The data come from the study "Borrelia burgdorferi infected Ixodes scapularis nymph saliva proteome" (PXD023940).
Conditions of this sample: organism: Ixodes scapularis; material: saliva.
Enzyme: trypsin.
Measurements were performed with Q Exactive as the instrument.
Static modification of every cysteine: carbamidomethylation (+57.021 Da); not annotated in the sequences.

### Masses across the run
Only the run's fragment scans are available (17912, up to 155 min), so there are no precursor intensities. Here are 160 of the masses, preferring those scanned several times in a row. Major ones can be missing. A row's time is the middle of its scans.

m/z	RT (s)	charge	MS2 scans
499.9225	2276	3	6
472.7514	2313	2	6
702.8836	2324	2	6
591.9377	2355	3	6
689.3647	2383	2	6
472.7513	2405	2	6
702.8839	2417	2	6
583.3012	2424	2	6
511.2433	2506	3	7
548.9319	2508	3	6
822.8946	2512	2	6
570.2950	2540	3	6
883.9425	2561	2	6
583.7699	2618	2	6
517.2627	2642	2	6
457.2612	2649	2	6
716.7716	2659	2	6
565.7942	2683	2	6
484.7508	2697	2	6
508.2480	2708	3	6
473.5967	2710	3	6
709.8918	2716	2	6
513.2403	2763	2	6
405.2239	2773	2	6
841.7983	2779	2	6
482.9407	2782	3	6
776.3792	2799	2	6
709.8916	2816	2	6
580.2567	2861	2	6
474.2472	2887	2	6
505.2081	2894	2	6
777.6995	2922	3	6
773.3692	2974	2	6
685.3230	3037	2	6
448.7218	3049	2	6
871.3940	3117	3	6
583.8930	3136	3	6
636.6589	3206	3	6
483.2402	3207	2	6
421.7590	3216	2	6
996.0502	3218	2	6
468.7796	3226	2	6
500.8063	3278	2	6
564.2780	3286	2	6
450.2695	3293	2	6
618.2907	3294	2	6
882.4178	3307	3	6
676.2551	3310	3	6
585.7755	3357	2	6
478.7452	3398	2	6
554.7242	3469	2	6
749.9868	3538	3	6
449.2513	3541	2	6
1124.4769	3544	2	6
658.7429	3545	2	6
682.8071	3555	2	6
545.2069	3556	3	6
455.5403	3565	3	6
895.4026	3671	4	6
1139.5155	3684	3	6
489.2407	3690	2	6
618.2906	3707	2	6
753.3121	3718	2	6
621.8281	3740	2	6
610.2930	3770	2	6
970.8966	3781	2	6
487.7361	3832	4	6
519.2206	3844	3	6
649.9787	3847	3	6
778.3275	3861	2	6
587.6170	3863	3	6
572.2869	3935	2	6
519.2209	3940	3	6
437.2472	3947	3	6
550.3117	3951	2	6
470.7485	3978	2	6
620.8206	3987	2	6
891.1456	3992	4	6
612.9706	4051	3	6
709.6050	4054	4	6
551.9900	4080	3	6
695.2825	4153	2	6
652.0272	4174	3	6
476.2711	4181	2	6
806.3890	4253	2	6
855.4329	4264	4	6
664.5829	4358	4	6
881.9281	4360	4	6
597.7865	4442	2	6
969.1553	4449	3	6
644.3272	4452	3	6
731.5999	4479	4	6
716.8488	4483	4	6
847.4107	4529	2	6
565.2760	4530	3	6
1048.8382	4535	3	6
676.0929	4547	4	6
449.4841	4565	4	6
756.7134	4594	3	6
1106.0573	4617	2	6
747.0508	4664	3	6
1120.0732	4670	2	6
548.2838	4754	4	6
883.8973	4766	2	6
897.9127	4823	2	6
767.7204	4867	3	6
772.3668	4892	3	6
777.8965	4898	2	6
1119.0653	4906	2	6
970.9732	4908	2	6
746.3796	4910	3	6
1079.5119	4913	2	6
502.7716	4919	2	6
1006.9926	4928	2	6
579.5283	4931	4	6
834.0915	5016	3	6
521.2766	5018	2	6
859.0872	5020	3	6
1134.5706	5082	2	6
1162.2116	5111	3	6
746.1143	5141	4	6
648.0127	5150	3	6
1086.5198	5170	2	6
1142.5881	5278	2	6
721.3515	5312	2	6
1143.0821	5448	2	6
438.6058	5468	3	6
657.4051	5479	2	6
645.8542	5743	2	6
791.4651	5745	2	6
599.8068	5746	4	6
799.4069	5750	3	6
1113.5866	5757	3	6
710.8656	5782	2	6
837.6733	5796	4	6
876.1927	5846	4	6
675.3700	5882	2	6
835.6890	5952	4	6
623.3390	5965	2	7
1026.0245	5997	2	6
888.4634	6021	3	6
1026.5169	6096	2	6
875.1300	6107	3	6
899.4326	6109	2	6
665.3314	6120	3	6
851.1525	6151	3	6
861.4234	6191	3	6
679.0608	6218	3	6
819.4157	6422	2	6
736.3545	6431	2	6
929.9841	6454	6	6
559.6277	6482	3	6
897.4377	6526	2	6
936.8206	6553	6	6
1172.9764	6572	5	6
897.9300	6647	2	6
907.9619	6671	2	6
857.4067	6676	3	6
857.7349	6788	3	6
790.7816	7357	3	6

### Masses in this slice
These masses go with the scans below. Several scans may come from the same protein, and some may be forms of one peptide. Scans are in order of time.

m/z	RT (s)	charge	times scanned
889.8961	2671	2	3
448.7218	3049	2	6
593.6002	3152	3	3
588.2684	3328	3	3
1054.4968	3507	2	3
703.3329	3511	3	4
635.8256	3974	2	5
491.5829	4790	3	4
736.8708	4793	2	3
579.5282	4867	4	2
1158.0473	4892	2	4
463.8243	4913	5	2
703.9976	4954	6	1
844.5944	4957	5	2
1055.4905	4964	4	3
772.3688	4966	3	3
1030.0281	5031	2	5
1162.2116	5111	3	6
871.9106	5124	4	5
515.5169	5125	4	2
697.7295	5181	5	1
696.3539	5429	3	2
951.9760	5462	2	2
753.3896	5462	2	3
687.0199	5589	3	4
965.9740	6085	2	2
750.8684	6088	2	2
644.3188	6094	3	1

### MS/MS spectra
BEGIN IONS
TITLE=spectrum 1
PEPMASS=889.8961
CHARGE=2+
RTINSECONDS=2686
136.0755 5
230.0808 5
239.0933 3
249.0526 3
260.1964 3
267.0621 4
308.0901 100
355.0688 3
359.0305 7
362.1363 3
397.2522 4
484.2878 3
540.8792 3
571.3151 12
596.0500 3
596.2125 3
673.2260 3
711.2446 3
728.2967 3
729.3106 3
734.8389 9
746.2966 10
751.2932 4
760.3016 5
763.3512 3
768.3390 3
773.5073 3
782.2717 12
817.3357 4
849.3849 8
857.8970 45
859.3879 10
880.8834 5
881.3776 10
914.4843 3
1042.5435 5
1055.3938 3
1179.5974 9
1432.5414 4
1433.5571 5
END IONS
Labelled peaks:
- 136.0755: immonium Y
- 260.1964: y2+
- 397.2522: y3+
- 484.2878: y4+
- 571.3151: y5+
- 596.2125: b9-NH3++
- 734.8389: y12++
- 751.2932: b12-H2O++
- 760.3016: b12++
- 880.8834: p-H2O++
- 881.3776: p-NH3++
- 914.4843: y8+
- 1042.5435: y9+
- 1179.5974: y10+
Ranking:
1) YM[+15.9949]CEHQETISSHLK, probability 99%

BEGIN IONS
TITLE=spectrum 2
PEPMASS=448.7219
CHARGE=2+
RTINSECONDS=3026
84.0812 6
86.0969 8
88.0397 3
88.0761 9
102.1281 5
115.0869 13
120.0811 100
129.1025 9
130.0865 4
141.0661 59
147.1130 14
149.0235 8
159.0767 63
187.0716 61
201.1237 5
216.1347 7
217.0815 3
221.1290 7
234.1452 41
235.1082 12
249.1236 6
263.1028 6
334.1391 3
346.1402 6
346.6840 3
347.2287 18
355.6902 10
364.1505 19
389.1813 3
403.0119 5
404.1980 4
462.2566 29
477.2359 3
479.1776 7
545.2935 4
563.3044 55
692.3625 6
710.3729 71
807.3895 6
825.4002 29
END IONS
Labelled peaks:
- 84.0812: immonium K-NH3
- 86.0969: immonium L/I
- 88.0397: immonium D
- 120.0811: immonium F
- 129.1025: y1-H2O+
- 130.0865: y1-NH3+
- 147.1130: y1+
- 159.0767: a2+
- 187.0716: b2+
- 201.1237: IS internal
- 216.1347: y2-H2O+
- 217.0815: TD internal
- 221.1290: FT-CO internal
- 234.1452: y2+
- 235.1082: DF-CO internal
- 249.1236: FT internal
- 263.1028: DF internal
- 334.1391: b3+
- 346.1402: DFT-H2O internal
- 346.6840: y6-H2O++
- 347.2287: y3+
- 355.6902: y6++
- 364.1505: DFT internal
- 404.1980: y7-H2O++
- 462.2566: y4+
- 477.2359: FTDI internal
- 479.1776: DFTD internal
- 545.2935: y5-H2O+
- 563.3044: y5+
- 692.3625: y6-H2O+
- 710.3729: y6+
- 807.3895: y7-H2O+
- 825.4002: y7+
Ranking:
1) ADFTDISK, probability 99%

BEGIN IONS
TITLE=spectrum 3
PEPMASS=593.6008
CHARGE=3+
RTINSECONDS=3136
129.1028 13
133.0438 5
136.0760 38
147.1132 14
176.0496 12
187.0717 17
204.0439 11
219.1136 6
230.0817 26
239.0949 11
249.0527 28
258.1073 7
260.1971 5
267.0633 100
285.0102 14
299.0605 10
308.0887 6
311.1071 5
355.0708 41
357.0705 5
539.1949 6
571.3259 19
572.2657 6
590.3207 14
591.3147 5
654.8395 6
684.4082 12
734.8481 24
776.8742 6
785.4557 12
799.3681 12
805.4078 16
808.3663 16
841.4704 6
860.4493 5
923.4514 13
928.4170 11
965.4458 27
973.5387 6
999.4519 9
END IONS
Same neutral mass as scan 1, in a different charge state, but 8 min later. Shared peaks include scan 1's y2+, y5+ and y12++.
Labelled peaks:
- 129.1028: y1-H2O+
- 133.0438: immonium C(cam)
- 136.0760: immonium Y
- 147.1132: y1+
- 260.1971: y2+
- 311.1071: b2+
- 539.1949: b8-H2O++
- 571.3259: y5+
- 572.2657: p-CH4SO+++
- 654.8395: y11++
- 684.4082: y6+
- 734.8481: y12++
- 785.4557: y7+
- 799.3681: y13-H2O++
- 808.3663: y13++
Ranking:
1) YM[+15.9949]CEHQETISSHLK, probability 99%

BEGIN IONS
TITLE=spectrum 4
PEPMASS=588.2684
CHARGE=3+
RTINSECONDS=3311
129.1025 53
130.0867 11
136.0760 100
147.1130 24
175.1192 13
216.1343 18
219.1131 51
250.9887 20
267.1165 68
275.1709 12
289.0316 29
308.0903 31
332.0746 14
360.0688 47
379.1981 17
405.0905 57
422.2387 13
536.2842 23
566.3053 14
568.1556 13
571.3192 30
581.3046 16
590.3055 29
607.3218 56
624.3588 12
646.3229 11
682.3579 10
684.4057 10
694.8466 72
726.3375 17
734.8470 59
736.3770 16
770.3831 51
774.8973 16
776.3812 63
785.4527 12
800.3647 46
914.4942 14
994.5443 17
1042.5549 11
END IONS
Relative to scan 1, the neutral mass is about 15.99 Da lighter. Recurring here: that scan's y5+, y8+, y9+ and y12++.
Labelled peaks:
- 129.1025: y1-H2O+
- 130.0867: y1-NH3+
- 136.0760: immonium Y
- 147.1130: y1+
- 267.1165: a2+
- 571.3192: y5+
- 581.3046: y10-H2O++
- 590.3055: y10++
- 646.3229: y11-NH3++
- 684.4057: y6+
- 726.3375: y12-NH3++
- 734.8470: y12++
- 785.4527: y7+
- 800.3647: y13++
- 914.4942: y8+
- 1042.5549: y9+
Ranking:
1) YMCEHQETISSHLK, probability 99%

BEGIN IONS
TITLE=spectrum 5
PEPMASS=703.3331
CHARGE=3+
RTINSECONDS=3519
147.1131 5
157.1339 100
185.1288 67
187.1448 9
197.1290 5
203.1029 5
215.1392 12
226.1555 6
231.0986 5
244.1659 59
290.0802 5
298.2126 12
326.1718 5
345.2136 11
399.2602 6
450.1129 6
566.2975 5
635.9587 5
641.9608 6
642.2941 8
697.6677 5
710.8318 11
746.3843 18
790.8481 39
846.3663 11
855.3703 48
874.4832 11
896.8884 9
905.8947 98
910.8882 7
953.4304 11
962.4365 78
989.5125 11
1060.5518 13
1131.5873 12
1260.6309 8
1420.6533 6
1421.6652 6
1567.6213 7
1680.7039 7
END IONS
Labelled peaks:
- 147.1131: y1+
- 157.1339: a2+
- 185.1288: b2+
- 187.1448: LT-CO internal
- 197.1290: LT-H2O internal
- 203.1029: TE-CO internal
- 215.1392: LT internal
- 226.1555: y2-H2O+
- 231.0986: TE internal
- 244.1659: y2+
- 290.0802: EC internal
- 298.2126: b3+
- 345.2136: y3+
- 399.2602: b4+
- 450.1129: ECC internal
- 566.2975: y11++
- 641.9608: y17+++
- 642.2941: y17+++ isotope
- 710.8318: y13++
- 746.3843: y7+
- 790.8481: y14++
- 846.3663: y15-H2O++
- 855.3703: y15++
- 874.4832: y8+
- 896.8884: y16-H2O++
- 905.8947: y16++
- 953.4304: y17-H2O++
- 962.4365: y17++
- 989.5125: y9+
- 1060.5518: y10+
- 1131.5873: y11+
- 1260.6309: y12+
- 1420.6533: y13+
- 1421.6652: y13+ isotope
Ranking:
1) AILTECCEAADKGACLTPK, probability 99%

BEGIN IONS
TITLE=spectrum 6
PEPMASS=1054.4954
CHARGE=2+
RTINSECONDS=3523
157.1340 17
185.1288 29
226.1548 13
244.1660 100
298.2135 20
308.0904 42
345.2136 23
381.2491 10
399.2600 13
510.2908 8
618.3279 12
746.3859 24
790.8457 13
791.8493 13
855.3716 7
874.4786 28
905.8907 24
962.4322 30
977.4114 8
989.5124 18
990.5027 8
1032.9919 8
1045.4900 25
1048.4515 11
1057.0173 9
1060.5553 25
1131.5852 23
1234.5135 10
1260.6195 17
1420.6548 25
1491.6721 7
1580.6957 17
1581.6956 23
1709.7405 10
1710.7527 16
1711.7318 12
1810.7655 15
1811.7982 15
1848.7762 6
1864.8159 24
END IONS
Same neutral mass as scan 5, in a different charge state and at about the same time. The peaks in common include that scan's y10+, y11+, y12+, y13+, y14++, y15++, y16++ and y17++.
Labelled peaks:
- 157.1340: a2+
- 185.1288: b2+
- 226.1548: y2-H2O+
- 244.1660: y2+
- 298.2135: b3+
- 345.2136: y3+
- 381.2491: b4-H2O+
- 399.2600: b4+
- 510.2908: b5-H2O+
- 618.3279: y5+
- 746.3859: y7+
- 790.8457: y14++
- 855.3716: y15++
- 874.4786: y8+
- 905.8907: y16++
- 962.4322: y17++
- 977.4114: b8+
- 989.5124: y9+
- 1045.4900: p-H2O++
- 1048.4515: b9+
- 1060.5553: y10+
- 1131.5852: y11+
- 1234.5135: b11+
- 1260.6195: y12+
- 1420.6548: y13+
- 1580.6957: y14+
- 1581.6956: y14+ isotope
- 1709.7405: y15+
- 1710.7527: y15+ isotope
- 1810.7655: y16+
- 1864.8159: b17+
Ranking:
1) AILTECCEAADKGACLTPK, probability 99%

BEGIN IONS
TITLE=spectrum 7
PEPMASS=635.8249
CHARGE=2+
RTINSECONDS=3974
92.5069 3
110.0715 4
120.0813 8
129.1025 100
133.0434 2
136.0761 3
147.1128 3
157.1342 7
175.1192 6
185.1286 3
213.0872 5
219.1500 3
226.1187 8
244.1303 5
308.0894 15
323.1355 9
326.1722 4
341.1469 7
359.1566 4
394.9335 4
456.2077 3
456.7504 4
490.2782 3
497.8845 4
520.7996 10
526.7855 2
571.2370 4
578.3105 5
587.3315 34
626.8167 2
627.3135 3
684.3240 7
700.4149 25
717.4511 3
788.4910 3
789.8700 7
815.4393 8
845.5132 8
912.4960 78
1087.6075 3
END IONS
Labelled peaks:
- 120.0813: immonium F
- 175.1192: y1+
- 213.0872: PD internal
- 244.1303: DK internal
- 326.1722: PDL internal
- 341.1469: b3-H2O+
- 359.1566: b3+
- 456.2077: b4+
- 456.7504: y8++
- 490.2782: y4+
- 520.7996: y9++
- 571.2370: b5+
- 578.3105: y10++
- 587.3315: y5+
- 626.8167: p-H2O++
- 627.3135: p-NH3++
- 684.3240: b6+
- 700.4149: y6+
- 815.4393: y7+
- 912.4960: y8+
Ranking:
1) DDKPDLPPFAR, probability 99%

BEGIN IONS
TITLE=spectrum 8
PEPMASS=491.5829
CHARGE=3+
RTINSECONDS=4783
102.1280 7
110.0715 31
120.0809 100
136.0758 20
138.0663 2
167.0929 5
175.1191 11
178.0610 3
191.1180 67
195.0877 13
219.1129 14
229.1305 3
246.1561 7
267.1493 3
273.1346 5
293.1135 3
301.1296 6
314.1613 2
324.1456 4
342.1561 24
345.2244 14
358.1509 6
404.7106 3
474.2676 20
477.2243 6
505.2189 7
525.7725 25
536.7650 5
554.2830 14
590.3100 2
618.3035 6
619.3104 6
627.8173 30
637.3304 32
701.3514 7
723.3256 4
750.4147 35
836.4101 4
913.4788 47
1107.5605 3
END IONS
Labelled peaks:
- 110.0715: immonium H
- 120.0809: immonium F
- 136.0758: immonium Y
- 167.0929: GH-CO internal
- 175.1191: y1+
- 191.1180: a2+
- 195.0877: GH internal
- 219.1129: b2+
- 229.1305: y2-NH3+
- 246.1561: y2+
- 273.1346: HY-CO internal
- 293.1135: YE internal
- 301.1296: HY internal
- 342.1561: FGH internal
- 345.2244: y3+
- 358.1509: GHY internal
- 474.2676: y4+
- 505.2189: FGHY internal
- 525.7725: y8++
- 554.2830: y9++
- 627.8173: y10++
- 637.3304: y5+
- 701.3514: y11++
- 723.3256: b6+
- 750.4147: y6+
- 836.4101: b7+
- 913.4788: y7+
- 1107.5605: y9+
Ranking:
1) AFFGHYLYEVAR, probability 99%

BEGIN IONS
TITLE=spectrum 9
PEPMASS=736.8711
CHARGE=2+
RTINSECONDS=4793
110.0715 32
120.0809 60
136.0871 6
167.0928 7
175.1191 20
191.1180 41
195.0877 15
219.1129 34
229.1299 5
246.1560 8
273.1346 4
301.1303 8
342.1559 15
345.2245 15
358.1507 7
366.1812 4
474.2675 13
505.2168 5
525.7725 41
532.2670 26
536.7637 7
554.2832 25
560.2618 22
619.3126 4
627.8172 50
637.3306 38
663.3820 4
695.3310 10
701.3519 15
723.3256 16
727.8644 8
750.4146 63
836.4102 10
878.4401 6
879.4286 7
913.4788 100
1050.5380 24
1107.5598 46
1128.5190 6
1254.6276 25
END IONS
Same neutral mass as scan 8, in a different charge state and at about the same time. The peaks in common include that scan's y5+, y6+, y7+, y8++, y9+, y9++, y10++ and y11++.
Labelled peaks:
- 110.0715: immonium H
- 120.0809: immonium F
- 167.0928: GH-CO internal
- 175.1191: y1+
- 191.1180: a2+
- 195.0877: GH internal
- 219.1129: b2+
- 229.1299: y2-NH3+
- 246.1560: y2+
- 273.1346: HY-CO internal
- 301.1303: HY internal
- 342.1559: FGH internal
- 345.2245: y3+
- 358.1507: GHY internal
- 366.1812: b3+
- 474.2675: y4+
- 505.2168: FGHY internal
- 525.7725: y8++
- 532.2670: a5+
- 554.2832: y9++
- 560.2618: b5+
- 627.8172: y10++
- 637.3306: y5+
- 695.3310: a6+
- 701.3519: y11++
- 723.3256: b6+
- 727.8644: p-H2O++
- 750.4146: y6+
- 836.4102: b7+
- 913.4788: y7+
- 1050.5380: y8+
- 1107.5598: y9+
- 1128.5190: b9+
- 1254.6276: y10+
Ranking:
1) AFFGHYLYEVAR, probability 99%

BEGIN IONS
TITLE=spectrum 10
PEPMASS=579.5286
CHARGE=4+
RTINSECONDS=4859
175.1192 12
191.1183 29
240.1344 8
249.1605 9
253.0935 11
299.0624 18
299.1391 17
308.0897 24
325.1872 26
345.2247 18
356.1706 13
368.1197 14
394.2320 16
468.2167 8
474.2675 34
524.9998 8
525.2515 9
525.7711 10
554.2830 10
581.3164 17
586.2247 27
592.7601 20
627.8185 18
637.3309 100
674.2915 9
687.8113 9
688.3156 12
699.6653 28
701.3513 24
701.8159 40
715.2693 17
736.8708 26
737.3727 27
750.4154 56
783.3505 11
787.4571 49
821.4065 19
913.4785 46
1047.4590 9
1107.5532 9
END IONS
Compared with scan 9, the neutral mass is about 842.36 Da heavier. Shared peaks include scan 9's y5+, y6+, y7+, y8++, y9+, y9++, y10++ and y11++.
Labelled peaks:
- 175.1192: y1+
- 191.1183: a2+
- 253.0935: HD internal
- 345.2247: y3+
- 356.1706: b3+
- 368.1197: HDD internal
- 474.2675: y4+
- 524.9998: y17++++
- 525.2515: y17++++ isotope
- 525.7711: y8++
- 554.2830: y9++
- 586.2247: b5+
- 627.8185: y10++
- 637.3309: y5+
- 699.6653: y17+++
- 701.3513: y11++
- 701.8159: b12++
- 715.2693: b6+
- 736.8708: y12++
- 737.3727: y12++ isotope
- 750.4154: y6+
- 783.3505: b13++
- 913.4785: y7+
- 1107.5532: y9+
Ranking:
1) AFHDDEKAFFGHYLYEVAR, probability 99%

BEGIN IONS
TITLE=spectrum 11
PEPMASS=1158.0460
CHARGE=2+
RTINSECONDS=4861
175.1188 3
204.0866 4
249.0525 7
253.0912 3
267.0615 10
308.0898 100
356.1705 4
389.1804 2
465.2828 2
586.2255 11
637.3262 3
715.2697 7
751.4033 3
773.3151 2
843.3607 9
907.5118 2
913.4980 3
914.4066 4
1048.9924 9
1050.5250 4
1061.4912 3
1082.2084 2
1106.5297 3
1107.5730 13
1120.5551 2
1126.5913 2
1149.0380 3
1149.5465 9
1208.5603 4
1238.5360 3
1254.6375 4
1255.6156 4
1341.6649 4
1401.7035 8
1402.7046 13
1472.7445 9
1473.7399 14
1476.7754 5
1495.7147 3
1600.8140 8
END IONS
Same neutral mass as scan 10, at another charge and at about the same time. Shared peaks include scan 10's b3+, b5+, b6+, y1+, y5+ and y9+.
Labelled peaks:
- 175.1188: y1+
- 356.1705: b3+
- 586.2255: b5+
- 637.3262: y5+
- 715.2697: b6+
- 843.3607: b7+
- 914.4066: b8+
- 1048.9924: y17++
- 1050.5250: y8+
- 1107.5730: y9+
- 1149.0380: p-H2O++
- 1149.5465: p-NH3++
- 1208.5603: b10+
- 1254.6375: y10+
- 1401.7035: y11+
- 1402.7046: y11+ isotope
- 1472.7445: y12+
- 1473.7399: y12+ isotope
- 1600.8140: y13+
Ranking:
1) AFHDDEKAFFGHYLYEVAR, probability 99%

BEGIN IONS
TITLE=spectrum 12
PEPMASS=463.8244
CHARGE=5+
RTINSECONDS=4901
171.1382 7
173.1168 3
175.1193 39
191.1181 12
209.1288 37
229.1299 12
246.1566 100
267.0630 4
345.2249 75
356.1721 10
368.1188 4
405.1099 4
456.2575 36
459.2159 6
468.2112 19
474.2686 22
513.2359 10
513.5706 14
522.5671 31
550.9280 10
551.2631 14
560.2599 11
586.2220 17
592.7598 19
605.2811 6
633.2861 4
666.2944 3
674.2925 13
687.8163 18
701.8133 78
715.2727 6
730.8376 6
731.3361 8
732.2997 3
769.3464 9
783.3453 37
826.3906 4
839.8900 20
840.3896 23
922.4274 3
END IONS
Same neutral mass as scan 10, at another charge. Shared peaks include scan 10's b3+, b5+, b6+, b12++, b13++, y1+, y3+ and y4+.
Labelled peaks:
- 173.1168: y3++
- 175.1193: y1+
- 191.1181: a2+
- 229.1299: y2-NH3+
- 246.1566: y2+
- 345.2249: y3+
- 356.1721: b3+
- 368.1188: HDD internal
- 456.2575: y4-H2O+
- 468.2112: b12+++
- 474.2686: y4+
- 522.5671: b13+++
- 560.2599: b14+++
- 586.2220: b5+
- 633.2861: b11++
- 701.8133: b12++
- 715.2727: b6+
- 783.3453: b13++
- 839.8900: b14++
- 840.3896: b14++ isotope
Ranking:
1) AFHDDEKAFFGHYLYEVAR, probability 99%

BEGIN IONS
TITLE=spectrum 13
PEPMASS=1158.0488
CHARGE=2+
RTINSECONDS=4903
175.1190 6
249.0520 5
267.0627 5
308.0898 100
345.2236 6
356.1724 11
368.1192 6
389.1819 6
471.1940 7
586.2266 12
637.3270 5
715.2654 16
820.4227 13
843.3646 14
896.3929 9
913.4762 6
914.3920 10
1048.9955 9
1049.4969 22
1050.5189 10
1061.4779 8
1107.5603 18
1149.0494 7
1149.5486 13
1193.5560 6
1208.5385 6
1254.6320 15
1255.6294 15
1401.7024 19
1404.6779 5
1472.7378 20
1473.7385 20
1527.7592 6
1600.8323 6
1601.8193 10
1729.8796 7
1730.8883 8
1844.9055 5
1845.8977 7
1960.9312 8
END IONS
The same neutral mass as scan 10, at another charge. Recurring here: that scan's b3+, b5+, b6+, y1+, y3+, y5+, y7+ and y9+.
Labelled peaks:
- 175.1190: y1+
- 345.2236: y3+
- 356.1724: b3+
- 368.1192: HDD internal
- 471.1940: b4+
- 586.2266: b5+
- 637.3270: y5+
- 715.2654: b6+
- 843.3646: b7+
- 896.3929: b8-H2O+
- 913.4762: y7+
- 914.3920: b8+
- 1048.9955: y17++
- 1050.5189: y8+
- 1061.4779: b9+
- 1107.5603: y9+
- 1149.0494: p-H2O++
- 1149.5486: p-NH3++
- 1208.5385: b10+
- 1254.6320: y10+
- 1255.6294: y10+ isotope
- 1401.7024: y11+
- 1472.7378: y12+
- 1473.7385: y12+ isotope
- 1600.8323: y13+
- 1729.8796: y14+
- 1730.8883: y14+ isotope
- 1844.9055: y15+
- 1845.8977: y15+ isotope
Ranking:
1) AFHDDEKAFFGHYLYEVAR, probability 99%

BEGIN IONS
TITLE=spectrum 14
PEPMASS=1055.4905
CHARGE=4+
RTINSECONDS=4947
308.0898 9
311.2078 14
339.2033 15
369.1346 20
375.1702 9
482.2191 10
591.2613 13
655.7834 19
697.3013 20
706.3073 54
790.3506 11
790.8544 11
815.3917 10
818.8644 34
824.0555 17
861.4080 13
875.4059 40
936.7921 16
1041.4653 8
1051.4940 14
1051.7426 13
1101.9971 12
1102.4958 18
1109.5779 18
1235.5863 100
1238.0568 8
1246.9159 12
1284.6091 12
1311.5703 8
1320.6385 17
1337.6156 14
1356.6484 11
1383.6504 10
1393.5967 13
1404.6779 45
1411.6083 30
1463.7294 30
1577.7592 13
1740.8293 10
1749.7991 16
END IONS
Labelled peaks:
- 339.2033: PAGL internal
- 369.1346: b3+
- 482.2191: b4+
- 591.2613: b10++
- 655.7834: b11++
- 697.3013: b12-H2O++
- 706.3073: b12++
- 790.3506: b14++
- 790.8544: b14++ isotope
- 815.3917: b7+
- 818.8644: b15++
- 824.0555: y21+++
- 875.4059: b16++
- 936.7921: y25+++
- 1041.4653: y8+
- 1101.9971: y18++
- 1102.4958: y18++ isotope
- 1235.5863: y21++
- 1320.6385: y23++
- 1337.6156: y35+++
- 1383.6504: y11+
- 1393.5967: b12-H2O+
- 1404.6779: y25++
- 1411.6083: b12+
- 1749.7991: b16+
Ranking:
1) AHCIYGLHNDETPAGLPAVAEEFVEDKDVCKNYEEAK, probability 90%

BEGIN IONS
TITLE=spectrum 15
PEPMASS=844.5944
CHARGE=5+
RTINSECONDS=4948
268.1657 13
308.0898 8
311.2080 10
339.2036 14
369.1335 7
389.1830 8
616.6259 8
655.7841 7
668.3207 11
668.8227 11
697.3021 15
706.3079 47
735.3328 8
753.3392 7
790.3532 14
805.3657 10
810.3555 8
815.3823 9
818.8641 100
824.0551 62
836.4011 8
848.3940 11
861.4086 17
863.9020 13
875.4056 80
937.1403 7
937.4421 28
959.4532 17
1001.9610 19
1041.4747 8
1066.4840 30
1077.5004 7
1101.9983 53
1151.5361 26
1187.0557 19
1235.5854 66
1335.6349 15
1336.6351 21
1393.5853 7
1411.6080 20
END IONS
Same neutral mass as scan 14, at another charge and at about the same time. The peaks in common include scan 14's b12++, b14++, b15++, b16++, y8+, y18++, y21++ and y21+++.
Labelled peaks:
- 268.1657: GLP internal
- 339.2036: PAGL internal
- 369.1335: b3+
- 655.7841: b11++
- 697.3021: b12-H2O++
- 706.3079: b12++
- 735.3328: y6-H2O+
- 753.3392: y6+
- 790.3532: b14++
- 805.3657: y13-H2O++
- 810.3555: b15-NH3++
- 815.3823: b7+
- 818.8641: b15++
- 824.0551: y21+++
- 863.9020: y14++
- 875.4056: b16++
- 937.4421: y15++
- 959.4532: b18++
- 1001.9610: y16++
- 1041.4747: y8+
- 1066.4840: b9+
- 1101.9983: y18++
- 1151.5361: y19++
- 1187.0557: y20++
- 1235.5854: y21++
- 1393.5853: b12-H2O+
- 1411.6080: b12+
Ranking:
1) AHCIYGLHNDETPAGLPAVAEEFVEDKDVCKNYEEAK, probability 90%

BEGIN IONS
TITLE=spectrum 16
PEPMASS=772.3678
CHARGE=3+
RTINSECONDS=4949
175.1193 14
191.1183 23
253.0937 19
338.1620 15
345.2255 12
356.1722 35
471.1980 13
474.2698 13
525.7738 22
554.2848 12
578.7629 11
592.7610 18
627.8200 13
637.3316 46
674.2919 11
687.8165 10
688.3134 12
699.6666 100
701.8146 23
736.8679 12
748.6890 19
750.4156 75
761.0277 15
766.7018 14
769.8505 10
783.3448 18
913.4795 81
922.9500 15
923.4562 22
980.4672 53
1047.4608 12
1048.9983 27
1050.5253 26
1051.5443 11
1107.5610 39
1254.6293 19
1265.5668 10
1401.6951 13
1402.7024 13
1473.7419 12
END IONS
Same neutral mass as scan 13, at another charge. Recurring here: scan 13's y1+, y3+, y5+, y7+, y9+, y10+, y11+ and y17++.
Labelled peaks:
- 175.1193: y1+
- 191.1183: a2+
- 253.0937: HD internal
- 338.1620: b3-H2O+
- 345.2255: y3+
- 356.1722: b3+
- 471.1980: b4+
- 474.2698: y4+
- 525.7738: y8++
- 554.2848: y9++
- 627.8200: y10++
- 637.3316: y5+
- 699.6666: y17+++
- 701.8146: b12++
- 736.8679: y12++
- 748.6890: y18+++
- 750.4156: y6+
- 783.3448: b13++
- 913.4795: y7+
- 922.9500: y15++
- 923.4562: y15++ isotope
- 980.4672: y16++
- 1048.9983: y17++
- 1107.5610: y9+
- 1254.6293: y10+
- 1265.5668: b11+
- 1401.6951: y11+
- 1402.7024: y11+ isotope
Ranking:
1) AFHDDEKAFFGHYLYEVAR, probability 99%

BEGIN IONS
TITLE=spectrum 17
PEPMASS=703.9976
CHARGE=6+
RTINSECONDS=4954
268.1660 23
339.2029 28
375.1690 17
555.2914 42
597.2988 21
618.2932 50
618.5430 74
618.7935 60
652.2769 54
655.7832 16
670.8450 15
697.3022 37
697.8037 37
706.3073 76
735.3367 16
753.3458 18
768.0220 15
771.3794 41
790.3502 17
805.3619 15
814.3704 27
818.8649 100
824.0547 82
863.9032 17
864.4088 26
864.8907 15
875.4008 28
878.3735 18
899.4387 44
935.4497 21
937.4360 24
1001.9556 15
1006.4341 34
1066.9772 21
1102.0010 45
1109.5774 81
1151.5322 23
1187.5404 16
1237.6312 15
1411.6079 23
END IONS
The same neutral mass as scan 15, in a different charge state and at about the same time. Recurring here: that scan's b16++, y6+, y14++, y15++, y16++, y18++, y19++ and y21+++.
Labelled peaks:
- 268.1660: GLP internal
- 339.2029: PAGL internal
- 655.7832: b11++
- 697.3022: b12-H2O++
- 697.8037: b12-NH3++
- 706.3073: b12++
- 735.3367: y6-H2O+
- 753.3458: y6+
- 768.0220: y19+++
- 790.3502: b14++
- 805.3619: y13-H2O++
- 814.3704: y13++
- 818.8649: b15++
- 824.0547: y21+++
- 863.9032: y14++
- 864.4088: y7-NH3+
- 875.4008: b16++
- 937.4360: y15++
- 1001.9556: y16++
- 1102.0010: y18++
- 1151.5322: y19++
- 1411.6079: b12+
Ranking:
1) AHCIYGLHNDETPAGLPAVAEEFVEDKDVCKNYEEAK, probability 90%

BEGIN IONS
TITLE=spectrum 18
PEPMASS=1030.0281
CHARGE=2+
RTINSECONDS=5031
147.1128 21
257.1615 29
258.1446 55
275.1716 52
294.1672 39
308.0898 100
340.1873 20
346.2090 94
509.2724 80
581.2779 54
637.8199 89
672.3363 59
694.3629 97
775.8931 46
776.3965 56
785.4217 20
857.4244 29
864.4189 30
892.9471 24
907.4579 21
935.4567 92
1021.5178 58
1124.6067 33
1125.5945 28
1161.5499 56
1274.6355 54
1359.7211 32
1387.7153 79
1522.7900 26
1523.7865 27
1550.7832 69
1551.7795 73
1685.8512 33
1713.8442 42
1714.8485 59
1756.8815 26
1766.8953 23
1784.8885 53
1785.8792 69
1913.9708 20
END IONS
Labelled peaks:
- 147.1128: y1+
- 257.1615: y2-H2O+
- 258.1446: y2-NH3+
- 275.1716: y2+
- 294.1672: b2+
- 340.1873: PEL internal
- 346.2090: y3+
- 509.2724: y4+
- 581.2779: b9++
- 637.8199: b10++
- 672.3363: y5+
- 694.3629: b11++
- 775.8931: b12++
- 776.3965: b12++ isotope
- 785.4217: y6+
- 857.4244: b13++
- 864.4189: b6+
- 892.9471: b14++
- 907.4579: a7+
- 935.4567: b7+
- 1021.5178: p-NH3++
- 1124.6067: y9+
- 1161.5499: b9+
- 1274.6355: b10+
- 1359.7211: a11+
- 1387.7153: b11+
- 1522.7900: a12+
- 1523.7865: a12+ isotope
- 1550.7832: b12+
- 1551.7795: b12+ isotope
- 1685.8512: a13+
- 1713.8442: b13+
- 1714.8485: b13+ isotope
- 1756.8815: a14+
- 1784.8885: b14+
- 1785.8792: b14+ isotope
Ranking:
1) RHPYFYAPELLYYAQK, probability 99%

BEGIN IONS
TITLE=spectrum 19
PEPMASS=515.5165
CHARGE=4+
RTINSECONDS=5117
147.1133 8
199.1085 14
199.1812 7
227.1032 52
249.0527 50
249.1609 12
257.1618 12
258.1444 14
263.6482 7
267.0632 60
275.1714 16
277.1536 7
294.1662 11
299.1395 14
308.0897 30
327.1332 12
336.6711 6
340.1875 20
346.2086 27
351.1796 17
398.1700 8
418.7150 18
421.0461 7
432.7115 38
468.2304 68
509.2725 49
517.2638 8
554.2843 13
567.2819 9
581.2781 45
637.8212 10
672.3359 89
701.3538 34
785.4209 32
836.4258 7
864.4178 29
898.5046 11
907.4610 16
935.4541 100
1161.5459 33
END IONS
The same neutral mass as scan 18, at another charge. The peaks in common include that scan's b9++, b10++, y1+, y2+, y3+, y4+, y5+ and y6+.
Labelled peaks:
- 147.1133: y1+
- 199.1085: PE-CO internal
- 227.1032: PE internal
- 249.1609: LY-CO internal
- 257.1618: y2-H2O+
- 258.1444: y2-NH3+
- 275.1714: y2+
- 277.1536: LY internal
- 294.1662: b2+
- 299.1395: YY-CO internal
- 327.1332: YY internal
- 336.6711: y5++
- 340.1875: PEL internal
- 346.2086: y3+
- 351.1796: b5++
- 398.1700: YYA internal
- 432.7115: b6++
- 468.2304: b7++
- 509.2725: y4+
- 554.2843: b4+
- 581.2781: b9++
- 637.8212: b10++
- 672.3359: y5+
- 701.3538: b5+
- 785.4209: y6+
- 836.4258: a6+
- 864.4178: b6+
- 898.5046: y7+
- 907.4610: a7+
- 935.4541: b7+
- 1161.5459: b9+
Ranking:
1) RHPYFYAPELLYYAQK, probability 99%

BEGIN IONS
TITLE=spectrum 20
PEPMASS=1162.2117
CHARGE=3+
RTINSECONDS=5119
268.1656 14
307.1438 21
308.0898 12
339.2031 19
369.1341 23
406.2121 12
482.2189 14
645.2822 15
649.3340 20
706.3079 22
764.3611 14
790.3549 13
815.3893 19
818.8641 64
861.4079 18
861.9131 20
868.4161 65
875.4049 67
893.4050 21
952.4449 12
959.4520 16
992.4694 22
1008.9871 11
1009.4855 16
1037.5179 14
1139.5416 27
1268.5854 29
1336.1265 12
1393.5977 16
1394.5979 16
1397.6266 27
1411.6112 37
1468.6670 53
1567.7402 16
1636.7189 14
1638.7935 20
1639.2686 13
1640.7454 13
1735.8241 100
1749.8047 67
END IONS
Against scan 14, the neutral mass is about 734.32 Da lighter. The peaks in common include that scan's b4+, b7+, b12+, b12++, b14++, b15++, b16+ and b16++. Moved by the same mass, divided by the ion's charge: scan 14's y8+ to 307.1438 (y2+ here), y11+ to 649.3340 (y5+ here), y21++ to 868.4161 (y15++ here), y25++ to 1037.5179 (y19++ here).
Labelled peaks:
- 268.1656: GLP internal
- 307.1438: y2+
- 339.2031: PAGL internal
- 369.1341: b3+
- 406.2121: y3+
- 482.2189: b4+
- 645.2822: b5+
- 649.3340: y5+
- 706.3079: b12++
- 764.3611: y6+
- 790.3549: b14++
- 815.3893: b7+
- 818.8641: b15++
- 868.4161: y15++
- 875.4049: b16++
- 893.4050: y7+
- 952.4449: b8+
- 959.4520: b18++
- 992.4694: y8+
- 1008.9871: b19++
- 1009.4855: b19++ isotope
- 1037.5179: y19++
- 1139.5416: y9+
- 1268.5854: y10+
- 1393.5977: b12-H2O+
- 1394.5979: b12-H2O+ isotope
- 1397.6266: y11+
- 1411.6112: b12+
- 1468.6670: y12+
- 1567.7402: y13+
- 1636.7189: b15+
- 1735.8241: y15+
- 1749.8047: b16+
Ranking:
1) AHCIYGLHNDETPAGLPAVAEEFVEDKDVCK, probability 99%

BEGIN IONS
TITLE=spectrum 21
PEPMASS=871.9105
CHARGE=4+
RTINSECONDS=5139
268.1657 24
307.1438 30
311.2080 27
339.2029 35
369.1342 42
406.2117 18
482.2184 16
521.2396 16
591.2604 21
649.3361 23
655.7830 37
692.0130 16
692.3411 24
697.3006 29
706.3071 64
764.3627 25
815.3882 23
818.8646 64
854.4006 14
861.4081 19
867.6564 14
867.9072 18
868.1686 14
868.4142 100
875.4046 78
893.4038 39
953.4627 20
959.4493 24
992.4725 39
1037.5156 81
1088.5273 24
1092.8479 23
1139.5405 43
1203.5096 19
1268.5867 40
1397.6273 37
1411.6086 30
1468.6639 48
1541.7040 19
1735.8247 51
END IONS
The same neutral mass as scan 20, in a different charge state and at about the same time. The peaks in common include that scan's y8+, y9+, y10+, y11+, y12+, y15+, y15++ and y19++.
Labelled peaks:
- 268.1657: GLP internal
- 307.1438: y2+
- 339.2029: PAGL internal
- 369.1342: b3+
- 406.2117: y3+
- 482.2184: b4+
- 521.2396: y4+
- 591.2604: b10++
- 649.3361: y5+
- 655.7830: b11++
- 692.0130: y19+++
- 692.3411: y19+++ isotope
- 697.3006: b12-H2O++
- 706.3071: b12++
- 764.3627: y6+
- 815.3882: b7+
- 818.8646: b15++
- 867.6564: p-NH3++++
- 867.9072: p-NH3++++ isotope
- 868.4142: y15++
- 875.4046: b16++
- 893.4038: y7+
- 953.4627: y17++
- 959.4493: b18++
- 992.4725: y8+
- 1037.5156: y19++
- 1092.8479: y29+++
- 1139.5405: y9+
- 1268.5867: y10+
- 1397.6273: y11+
- 1411.6086: b12+
- 1468.6639: y12+
- 1735.8247: y15+
Ranking:
1) AHCIYGLHNDETPAGLPAVAEEFVEDKDVCK, probability 99%

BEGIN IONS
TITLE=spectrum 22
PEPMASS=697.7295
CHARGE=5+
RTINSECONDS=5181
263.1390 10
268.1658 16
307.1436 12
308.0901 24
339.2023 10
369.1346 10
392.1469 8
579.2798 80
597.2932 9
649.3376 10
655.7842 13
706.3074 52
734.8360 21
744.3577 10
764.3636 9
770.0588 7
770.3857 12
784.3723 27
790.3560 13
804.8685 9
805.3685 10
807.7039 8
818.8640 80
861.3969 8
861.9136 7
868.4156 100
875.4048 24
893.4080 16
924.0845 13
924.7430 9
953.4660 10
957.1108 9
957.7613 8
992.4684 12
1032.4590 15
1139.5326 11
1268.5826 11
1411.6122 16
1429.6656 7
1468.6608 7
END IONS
The same neutral mass as scan 21, in a different charge state. Recurring here: scan 21's y6+, y7+, y8+, y9+, y10+, y12+, y15++ and y17++.
Labelled peaks:
- 268.1658: GLP internal
- 307.1436: y2+
- 339.2023: PAGL internal
- 369.1346: b3+
- 579.2798: y15+++
- 597.2932: PAVAEE internal
- 649.3376: y5+
- 655.7842: b11++
- 706.3074: b12++
- 734.8360: y12++
- 764.3636: y6+
- 784.3723: y13++
- 790.3560: b14++
- 818.8640: b15++
- 868.4156: y15++
- 875.4048: b16++
- 893.4080: y7+
- 953.4660: y17++
- 992.4684: y8+
- 1139.5326: y9+
- 1268.5826: y10+
- 1411.6122: b12+
- 1468.6608: y12+
Ranking:
1) AHCIYGLHNDETPAGLPAVAEEFVEDKDVCK, probability 99%

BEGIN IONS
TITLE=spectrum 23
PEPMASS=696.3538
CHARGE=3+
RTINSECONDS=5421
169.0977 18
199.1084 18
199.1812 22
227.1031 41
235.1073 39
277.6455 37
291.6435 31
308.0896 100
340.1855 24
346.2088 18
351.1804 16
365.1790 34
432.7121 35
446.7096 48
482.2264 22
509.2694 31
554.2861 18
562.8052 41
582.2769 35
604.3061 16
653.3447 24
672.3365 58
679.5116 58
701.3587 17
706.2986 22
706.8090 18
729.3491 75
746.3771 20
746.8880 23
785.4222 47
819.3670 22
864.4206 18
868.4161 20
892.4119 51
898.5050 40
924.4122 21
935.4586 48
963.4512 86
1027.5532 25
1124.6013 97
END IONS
Compared with scan 18, the neutral mass is about 28.00 Da heavier. Recurring here: that scan's y3+, y4+, y5+, y6+ and y9+. Moved by the same mass: that scan's b6+ to 892.4119, b7+ to 963.4512.
Labelled peaks:
- 169.0977: AP internal
- 199.1084: PE-CO internal
- 227.1031: PE internal
- 235.1073: YA internal
- 291.6435: b4++
- 340.1855: PEL internal
- 346.2088: y3+
- 365.1790: b5++
- 446.7096: b6++
- 482.2264: b7++
- 509.2694: y4+
- 554.2861: y9-NH3++
- 562.8052: y9++
- 582.2769: b4+
- 672.3365: y5+
- 729.3491: b5+
- 785.4222: y6+
- 864.4206: a6+
- 892.4119: b6+
- 898.5050: y7+
- 935.4586: a7+
- 963.4512: b7+
- 1027.5532: y8+
- 1124.6013: y9+
Ranking:
1) [+27.9949]-RHPYFYAPELLYYAQK, probability 75%

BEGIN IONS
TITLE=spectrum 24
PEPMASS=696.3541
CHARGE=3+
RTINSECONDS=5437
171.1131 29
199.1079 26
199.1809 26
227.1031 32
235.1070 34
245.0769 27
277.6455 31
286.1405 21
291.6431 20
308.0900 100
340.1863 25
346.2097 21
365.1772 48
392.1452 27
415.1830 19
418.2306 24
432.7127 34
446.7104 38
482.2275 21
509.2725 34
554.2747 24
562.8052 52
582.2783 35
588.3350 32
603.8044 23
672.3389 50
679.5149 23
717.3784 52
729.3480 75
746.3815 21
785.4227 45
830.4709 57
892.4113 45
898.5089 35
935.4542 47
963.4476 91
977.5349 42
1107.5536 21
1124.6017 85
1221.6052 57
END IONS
Relative to scan 18, this peptide measures about 28.00 Da heavier. The peaks in common include that scan's y3+, y4+, y5+, y6+ and y9+. Moved by the same mass: scan 18's b6+ to 892.4113, b7+ to 963.4476.
Labelled peaks:
- 199.1079: PE-CO internal
- 227.1031: PE internal
- 235.1070: YA internal
- 291.6431: b4++
- 340.1863: PEL internal
- 346.2097: y3+
- 365.1772: b5++
- 446.7104: b6++
- 482.2275: b7++
- 509.2725: y4+
- 562.8052: y9++
- 582.2783: b4+
- 672.3389: y5+
- 729.3480: b5+
- 785.4227: y6+
- 892.4113: b6+
- 898.5089: y7+
- 935.4542: a7+
- 963.4476: b7+
- 1124.6017: y9+
Ranking:
1) [+27.9949]-RHPYFYAPELLYYAQK, probability 85%

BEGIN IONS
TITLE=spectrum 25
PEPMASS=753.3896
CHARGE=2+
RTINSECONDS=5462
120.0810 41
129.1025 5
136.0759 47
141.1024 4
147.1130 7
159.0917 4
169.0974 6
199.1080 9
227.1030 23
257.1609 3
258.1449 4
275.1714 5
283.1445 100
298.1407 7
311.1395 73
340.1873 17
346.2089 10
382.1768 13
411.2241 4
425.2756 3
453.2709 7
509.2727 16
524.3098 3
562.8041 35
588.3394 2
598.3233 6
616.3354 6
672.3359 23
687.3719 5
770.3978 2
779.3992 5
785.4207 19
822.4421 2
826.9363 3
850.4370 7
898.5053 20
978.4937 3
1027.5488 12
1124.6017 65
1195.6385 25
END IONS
Relative to scan 19, the neutral mass is about 553.27 Da lighter. Recurring here: scan 19's y1+, y2+, y3+, y4+, y5+, y6+ and y7+. Moved by the same mass: that scan's b6+ to 311.1395 (b2+ here), b7+ to 382.1768 (b3+ here).
Labelled peaks:
- 120.0810: immonium F
- 129.1025: y1-H2O+
- 136.0759: immonium Y
- 141.1024: AP-CO internal
- 147.1130: y1+
- 169.0974: AP internal
- 199.1080: PE-CO internal
- 227.1030: PE internal
- 257.1609: y2-H2O+
- 258.1449: y2-NH3+
- 275.1714: y2+
- 283.1445: a2+
- 298.1407: APE internal
- 311.1395: b2+
- 340.1873: PEL internal
- 346.2089: y3+
- 382.1768: b3+
- 411.2241: APEL internal
- 453.2709: PELL internal
- 509.2727: y4+
- 562.8041: y9++
- 598.3233: y10++
- 616.3354: PELLY internal
- 672.3359: y5+
- 779.3992: PELLYY internal
- 785.4207: y6+
- 898.5053: y7+
- 1027.5488: y8+
- 1124.6017: y9+
- 1195.6385: y10+
Ranking:
1) FYAPELLYYAQK, probability 99%

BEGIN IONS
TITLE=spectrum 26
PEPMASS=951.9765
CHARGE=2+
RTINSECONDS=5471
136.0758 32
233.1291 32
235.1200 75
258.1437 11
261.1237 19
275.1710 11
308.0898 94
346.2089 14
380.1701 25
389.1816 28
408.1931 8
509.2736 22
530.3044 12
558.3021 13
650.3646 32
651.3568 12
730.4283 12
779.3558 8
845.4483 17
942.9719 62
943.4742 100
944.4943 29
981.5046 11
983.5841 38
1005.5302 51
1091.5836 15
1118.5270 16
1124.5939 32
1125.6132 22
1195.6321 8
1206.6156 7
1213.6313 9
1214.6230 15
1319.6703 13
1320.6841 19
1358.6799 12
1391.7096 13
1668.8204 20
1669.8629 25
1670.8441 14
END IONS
Against scan 19, this peptide measures about 156.10 Da lighter. Shared peaks include that scan's y2+, y3+ and y4+. Moved by the same mass: scan 19's b7+ to 779.3558 (b6+ here).
Labelled peaks:
- 136.0758: immonium Y
- 233.1291: PY-CO internal
- 235.1200: b2+
- 258.1437: y2-NH3+
- 261.1237: PY internal
- 275.1710: y2+
- 346.2089: y3+
- 380.1701: b3-H2O+
- 408.1931: PYF internal
- 509.2736: y4+
- 779.3558: b6+
- 942.9719: p-H2O++
- 943.4742: p-NH3++
- 1118.5270: b9+
- 1124.5939: y9+
- 1195.6321: y10+
- 1358.6799: y11+
- 1668.8204: y13+
Ranking:
1) HPYFYAPELLYYAQK, probability 99%

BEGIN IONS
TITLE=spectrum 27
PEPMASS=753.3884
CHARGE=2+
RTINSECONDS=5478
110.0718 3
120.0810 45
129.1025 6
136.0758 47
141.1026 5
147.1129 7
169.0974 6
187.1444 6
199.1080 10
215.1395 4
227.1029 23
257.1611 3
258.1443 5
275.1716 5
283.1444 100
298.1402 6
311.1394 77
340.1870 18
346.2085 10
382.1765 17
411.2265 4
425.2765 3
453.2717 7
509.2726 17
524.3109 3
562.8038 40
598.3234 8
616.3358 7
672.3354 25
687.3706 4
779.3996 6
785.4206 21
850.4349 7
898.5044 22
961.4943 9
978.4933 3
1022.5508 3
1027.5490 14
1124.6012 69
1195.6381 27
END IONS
Same precursor as scan 25 and at about the same time. The peaks in common include scan 25's y5+, y6+, y7+, y8+, y9+, y9++, y10+ and y10++.
Labelled peaks:
- 120.0810: immonium F
- 129.1025: y1-H2O+
- 136.0758: immonium Y
- 141.1026: AP-CO internal
- 147.1129: y1+
- 169.0974: AP internal
- 199.1080: PE-CO internal
- 227.1029: PE internal
- 257.1611: y2-H2O+
- 258.1443: y2-NH3+
- 275.1716: y2+
- 283.1444: a2+
- 298.1402: APE internal
- 311.1394: b2+
- 340.1870: PEL internal
- 346.2085: y3+
- 382.1765: b3+
- 411.2265: APEL internal
- 453.2717: PELL internal
- 509.2726: y4+
- 562.8038: y9++
- 598.3234: y10++
- 616.3358: PELLY internal
- 672.3354: y5+
- 779.3996: PELLYY internal
- 785.4206: y6+
- 898.5044: y7+
- 1027.5490: y8+
- 1124.6012: y9+
- 1195.6381: y10+
Ranking:
1) FYAPELLYYAQK, probability 99%

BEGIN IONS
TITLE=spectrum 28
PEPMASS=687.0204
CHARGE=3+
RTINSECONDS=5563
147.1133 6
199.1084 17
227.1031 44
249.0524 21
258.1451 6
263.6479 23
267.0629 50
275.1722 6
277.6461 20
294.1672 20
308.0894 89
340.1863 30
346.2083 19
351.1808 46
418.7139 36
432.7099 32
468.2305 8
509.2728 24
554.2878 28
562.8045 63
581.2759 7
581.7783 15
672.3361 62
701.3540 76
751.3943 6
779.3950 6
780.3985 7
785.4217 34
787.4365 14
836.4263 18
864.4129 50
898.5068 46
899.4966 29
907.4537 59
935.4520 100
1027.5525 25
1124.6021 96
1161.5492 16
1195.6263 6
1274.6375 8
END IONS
The same neutral mass as scan 18, in a different charge state, but 9 min later. The peaks in common include that scan's b10+, y1+, y2+, y3+, y4+, y5+, y6+ and y9+.
Labelled peaks:
- 147.1133: y1+
- 199.1084: PE-CO internal
- 227.1031: PE internal
- 258.1451: y2-NH3+
- 275.1722: y2+
- 277.6461: b4++
- 294.1672: b2+
- 340.1863: PEL internal
- 346.2083: y3+
- 351.1808: b5++
- 432.7099: b6++
- 468.2305: b7++
- 509.2728: y4+
- 554.2878: b4+
- 562.8045: y9++
- 581.2759: b9++
- 672.3361: y5+
- 701.3540: b5+
- 779.3950: PELLYY internal
- 785.4217: y6+
- 836.4263: a6+
- 864.4129: b6+
- 898.5068: y7+
- 907.4537: a7+
- 935.4520: b7+
- 1027.5525: y8+
- 1124.6021: y9+
- 1161.5492: b9+
- 1274.6375: b10+
Ranking:
1) RHPYFYAPELLYYAQK, probability 99%

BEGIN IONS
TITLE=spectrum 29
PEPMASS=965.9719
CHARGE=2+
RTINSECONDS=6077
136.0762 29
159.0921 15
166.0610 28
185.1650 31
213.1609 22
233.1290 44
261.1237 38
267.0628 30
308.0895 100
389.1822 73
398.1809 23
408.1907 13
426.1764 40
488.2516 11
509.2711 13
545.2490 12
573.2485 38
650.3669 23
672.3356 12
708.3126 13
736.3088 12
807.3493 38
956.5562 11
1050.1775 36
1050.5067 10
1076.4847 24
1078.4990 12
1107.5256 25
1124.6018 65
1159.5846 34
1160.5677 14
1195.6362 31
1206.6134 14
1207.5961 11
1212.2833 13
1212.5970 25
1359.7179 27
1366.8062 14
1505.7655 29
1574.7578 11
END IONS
Against scan 26, this peptide measures about 27.99 Da heavier. The peaks in common include that scan's y4+, y9+ and y10+. Shifted by that mass: that scan's b6+ to 807.3493.
Labelled peaks:
- 136.0762: immonium Y
- 166.0610: b1+
- 398.1809: a3+
- 408.1907: PYF internal
- 426.1764: b3+
- 509.2711: y4+
- 545.2490: a4+
- 573.2485: b4+
- 672.3356: y5+
- 708.3126: a5+
- 736.3088: b5+
- 807.3493: b6+
- 1124.6018: y9+
- 1195.6362: y10+
- 1505.7655: y12+
Ranking:
1) [+27.9949]-HPYFYAPELLYYAQK, probability 90%

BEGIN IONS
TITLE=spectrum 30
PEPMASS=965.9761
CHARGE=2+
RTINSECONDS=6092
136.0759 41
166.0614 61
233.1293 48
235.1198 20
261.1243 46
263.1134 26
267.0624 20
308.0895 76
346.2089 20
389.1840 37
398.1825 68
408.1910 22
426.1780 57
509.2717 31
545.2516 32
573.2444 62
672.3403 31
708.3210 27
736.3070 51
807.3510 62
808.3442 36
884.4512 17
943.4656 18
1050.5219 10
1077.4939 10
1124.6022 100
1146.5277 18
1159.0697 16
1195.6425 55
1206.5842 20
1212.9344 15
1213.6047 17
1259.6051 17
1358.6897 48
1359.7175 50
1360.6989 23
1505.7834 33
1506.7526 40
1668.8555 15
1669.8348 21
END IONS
The same precursor as scan 29 and at about the same time. Recurring here: that scan's b4+, b5+, b6+, y4+, y5+, y9+, y10+ and y12+.
Labelled peaks:
- 136.0759: immonium Y
- 166.0614: b1+
- 233.1293: PY-CO internal
- 235.1198: a2+
- 261.1243: PY internal
- 263.1134: b2+
- 346.2089: y3+
- 398.1825: a3+
- 408.1910: PYF internal
- 426.1780: b3+
- 509.2717: y4+
- 545.2516: a4+
- 573.2444: b4+
- 672.3403: y5+
- 736.3070: b5+
- 807.3510: b6+
- 1124.6022: y9+
- 1146.5277: b9+
- 1195.6425: y10+
- 1259.6051: b10+
- 1358.6897: y11+
- 1505.7834: y12+
- 1668.8555: y13+
Ranking:
1) [+27.9949]-HPYFYAPELLYYAQK, probability 80%

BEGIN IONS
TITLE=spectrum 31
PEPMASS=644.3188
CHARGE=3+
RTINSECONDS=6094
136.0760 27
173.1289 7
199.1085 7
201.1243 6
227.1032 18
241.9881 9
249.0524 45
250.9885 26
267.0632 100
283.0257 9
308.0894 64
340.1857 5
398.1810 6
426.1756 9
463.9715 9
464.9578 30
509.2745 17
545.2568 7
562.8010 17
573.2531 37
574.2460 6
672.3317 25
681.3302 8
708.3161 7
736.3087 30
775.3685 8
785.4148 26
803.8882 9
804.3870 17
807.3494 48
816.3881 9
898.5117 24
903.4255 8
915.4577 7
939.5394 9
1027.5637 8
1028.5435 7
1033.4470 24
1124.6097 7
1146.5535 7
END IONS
Same neutral mass as scan 29, at another charge and at about the same time. Shared peaks include scan 29's b3+, b4+, b5+, b6+, y4+, y5+ and y9+.
Labelled peaks:
- 136.0760: immonium Y
- 199.1085: PE-CO internal
- 227.1032: PE internal
- 340.1857: PEL internal
- 398.1810: a3+
- 426.1756: b3+
- 509.2745: y4+
- 545.2568: a4+
- 562.8010: y9++
- 573.2531: b4+
- 672.3317: y5+
- 708.3161: a5+
- 736.3087: b5+
- 785.4148: y6+
- 807.3494: b6+
- 898.5117: y7+
- 1027.5637: y8+
- 1033.4470: b8+
- 1124.6097: y9+
Ranking:
1) [+27.9949]-HPYFYAPELLYYAQK, probability 85%

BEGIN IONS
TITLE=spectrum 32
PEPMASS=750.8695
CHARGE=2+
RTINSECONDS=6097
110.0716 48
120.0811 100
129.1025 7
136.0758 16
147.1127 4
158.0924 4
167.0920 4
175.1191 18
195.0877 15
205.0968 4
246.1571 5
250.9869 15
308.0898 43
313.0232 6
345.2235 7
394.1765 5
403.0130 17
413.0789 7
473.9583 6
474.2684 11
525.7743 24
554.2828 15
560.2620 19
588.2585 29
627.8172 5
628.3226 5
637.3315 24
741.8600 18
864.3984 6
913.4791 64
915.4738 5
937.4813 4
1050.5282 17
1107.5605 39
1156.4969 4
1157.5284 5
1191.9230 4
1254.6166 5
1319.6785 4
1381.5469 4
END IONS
Against scan 9, the neutral mass is about 28.00 Da heavier. Shared peaks include scan 9's y5+, y7+, y8+, y8++, y9+, y9++, y10+ and y10++. Shifted by that mass: that scan's b3+ to 394.1765, b5+ to 588.2585, b7+ to 864.3984, b9+ to 1156.4969.
Labelled peaks:
- 110.0716: immonium H
- 120.0811: immonium F
- 136.0758: immonium Y
- 158.0924: y1-NH3+
- 167.0920: GH-CO internal
- 175.1191: y1+
- 195.0877: GH internal
- 205.0968: FG internal
- 246.1571: y2+
- 345.2235: y3+
- 394.1765: b3+
- 474.2684: y4+
- 525.7743: y8++
- 554.2828: y9++
- 560.2620: a5+
- 588.2585: b5+
- 627.8172: y10++
- 628.3226: y10++ isotope
- 637.3315: y5+
- 741.8600: p-H2O++
- 864.3984: b7+
- 913.4791: y7+
- 1050.5282: y8+
- 1107.5605: y9+
- 1156.4969: b9+
- 1254.6166: y10+
Ranking:
1) [+27.9949]-AFFGHYLYEVAR, probability 85%

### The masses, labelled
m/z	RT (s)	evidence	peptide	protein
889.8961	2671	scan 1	YM[+15.9949]CEHQETISSHLK	ALB
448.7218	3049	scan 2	ADFTDISK	ALB
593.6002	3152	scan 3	YM[+15.9949]CEHQETISSHLK	ALB
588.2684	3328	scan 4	YMCEHQETISSHLK	ALB
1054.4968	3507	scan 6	AILTECCEAADKGACLTPK	ALB
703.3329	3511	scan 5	AILTECCEAADKGACLTPK	ALB
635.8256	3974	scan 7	DDKPDLPPFAR	ALB
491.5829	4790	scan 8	AFFGHYLYEVAR	ALB
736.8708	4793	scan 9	AFFGHYLYEVAR	ALB
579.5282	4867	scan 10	AFHDDEKAFFGHYLYEVAR	ALB
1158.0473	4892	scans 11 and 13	AFHDDEKAFFGHYLYEVAR	ALB
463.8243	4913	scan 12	AFHDDEKAFFGHYLYEVAR	ALB
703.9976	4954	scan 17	AHCIYGLHNDETPAGLPAVAEEFVEDKDVCKNYEEAK	ALB
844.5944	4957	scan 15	AHCIYGLHNDETPAGLPAVAEEFVEDKDVCKNYEEAK	ALB
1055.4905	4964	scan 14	AHCIYGLHNDETPAGLPAVAEEFVEDKDVCKNYEEAK	ALB
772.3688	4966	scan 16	AFHDDEKAFFGHYLYEVAR	ALB
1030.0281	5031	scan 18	RHPYFYAPELLYYAQK	ALB
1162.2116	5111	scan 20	AHCIYGLHNDETPAGLPAVAEEFVEDKDVCK	ALB
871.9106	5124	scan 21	AHCIYGLHNDETPAGLPAVAEEFVEDKDVCK	ALB
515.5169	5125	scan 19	RHPYFYAPELLYYAQK	ALB
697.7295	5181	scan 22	AHCIYGLHNDETPAGLPAVAEEFVEDKDVCK	ALB
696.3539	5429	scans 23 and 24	[+27.9949]-RHPYFYAPELLYYAQK	ALB
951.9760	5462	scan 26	HPYFYAPELLYYAQK	ALB
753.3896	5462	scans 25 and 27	FYAPELLYYAQK	ALB
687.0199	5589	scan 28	RHPYFYAPELLYYAQK	ALB
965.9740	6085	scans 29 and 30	[+27.9949]-HPYFYAPELLYYAQK	ALB
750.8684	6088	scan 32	[+27.9949]-AFFGHYLYEVAR	ALB
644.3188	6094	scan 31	[+27.9949]-HPYFYAPELLYYAQK	ALB

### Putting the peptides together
- Scans 1, 2, 3, 4, 5, 6, 7, 8, 9, 10, 11, 12, 13, 14, 15, 16, 17, 18, 19, 20, 21, 22, 24, 25, 26, 27, 28, 29, 31 and 32: 11 peptides of Albumin (ALB, P49065, Oryctolagus cuniculus). These scans cover residues 131-141, 150-184, 187-205, 250-257, 287-300 and 311-347 of its 608 residues. Scans 23 and 30 may belong here too.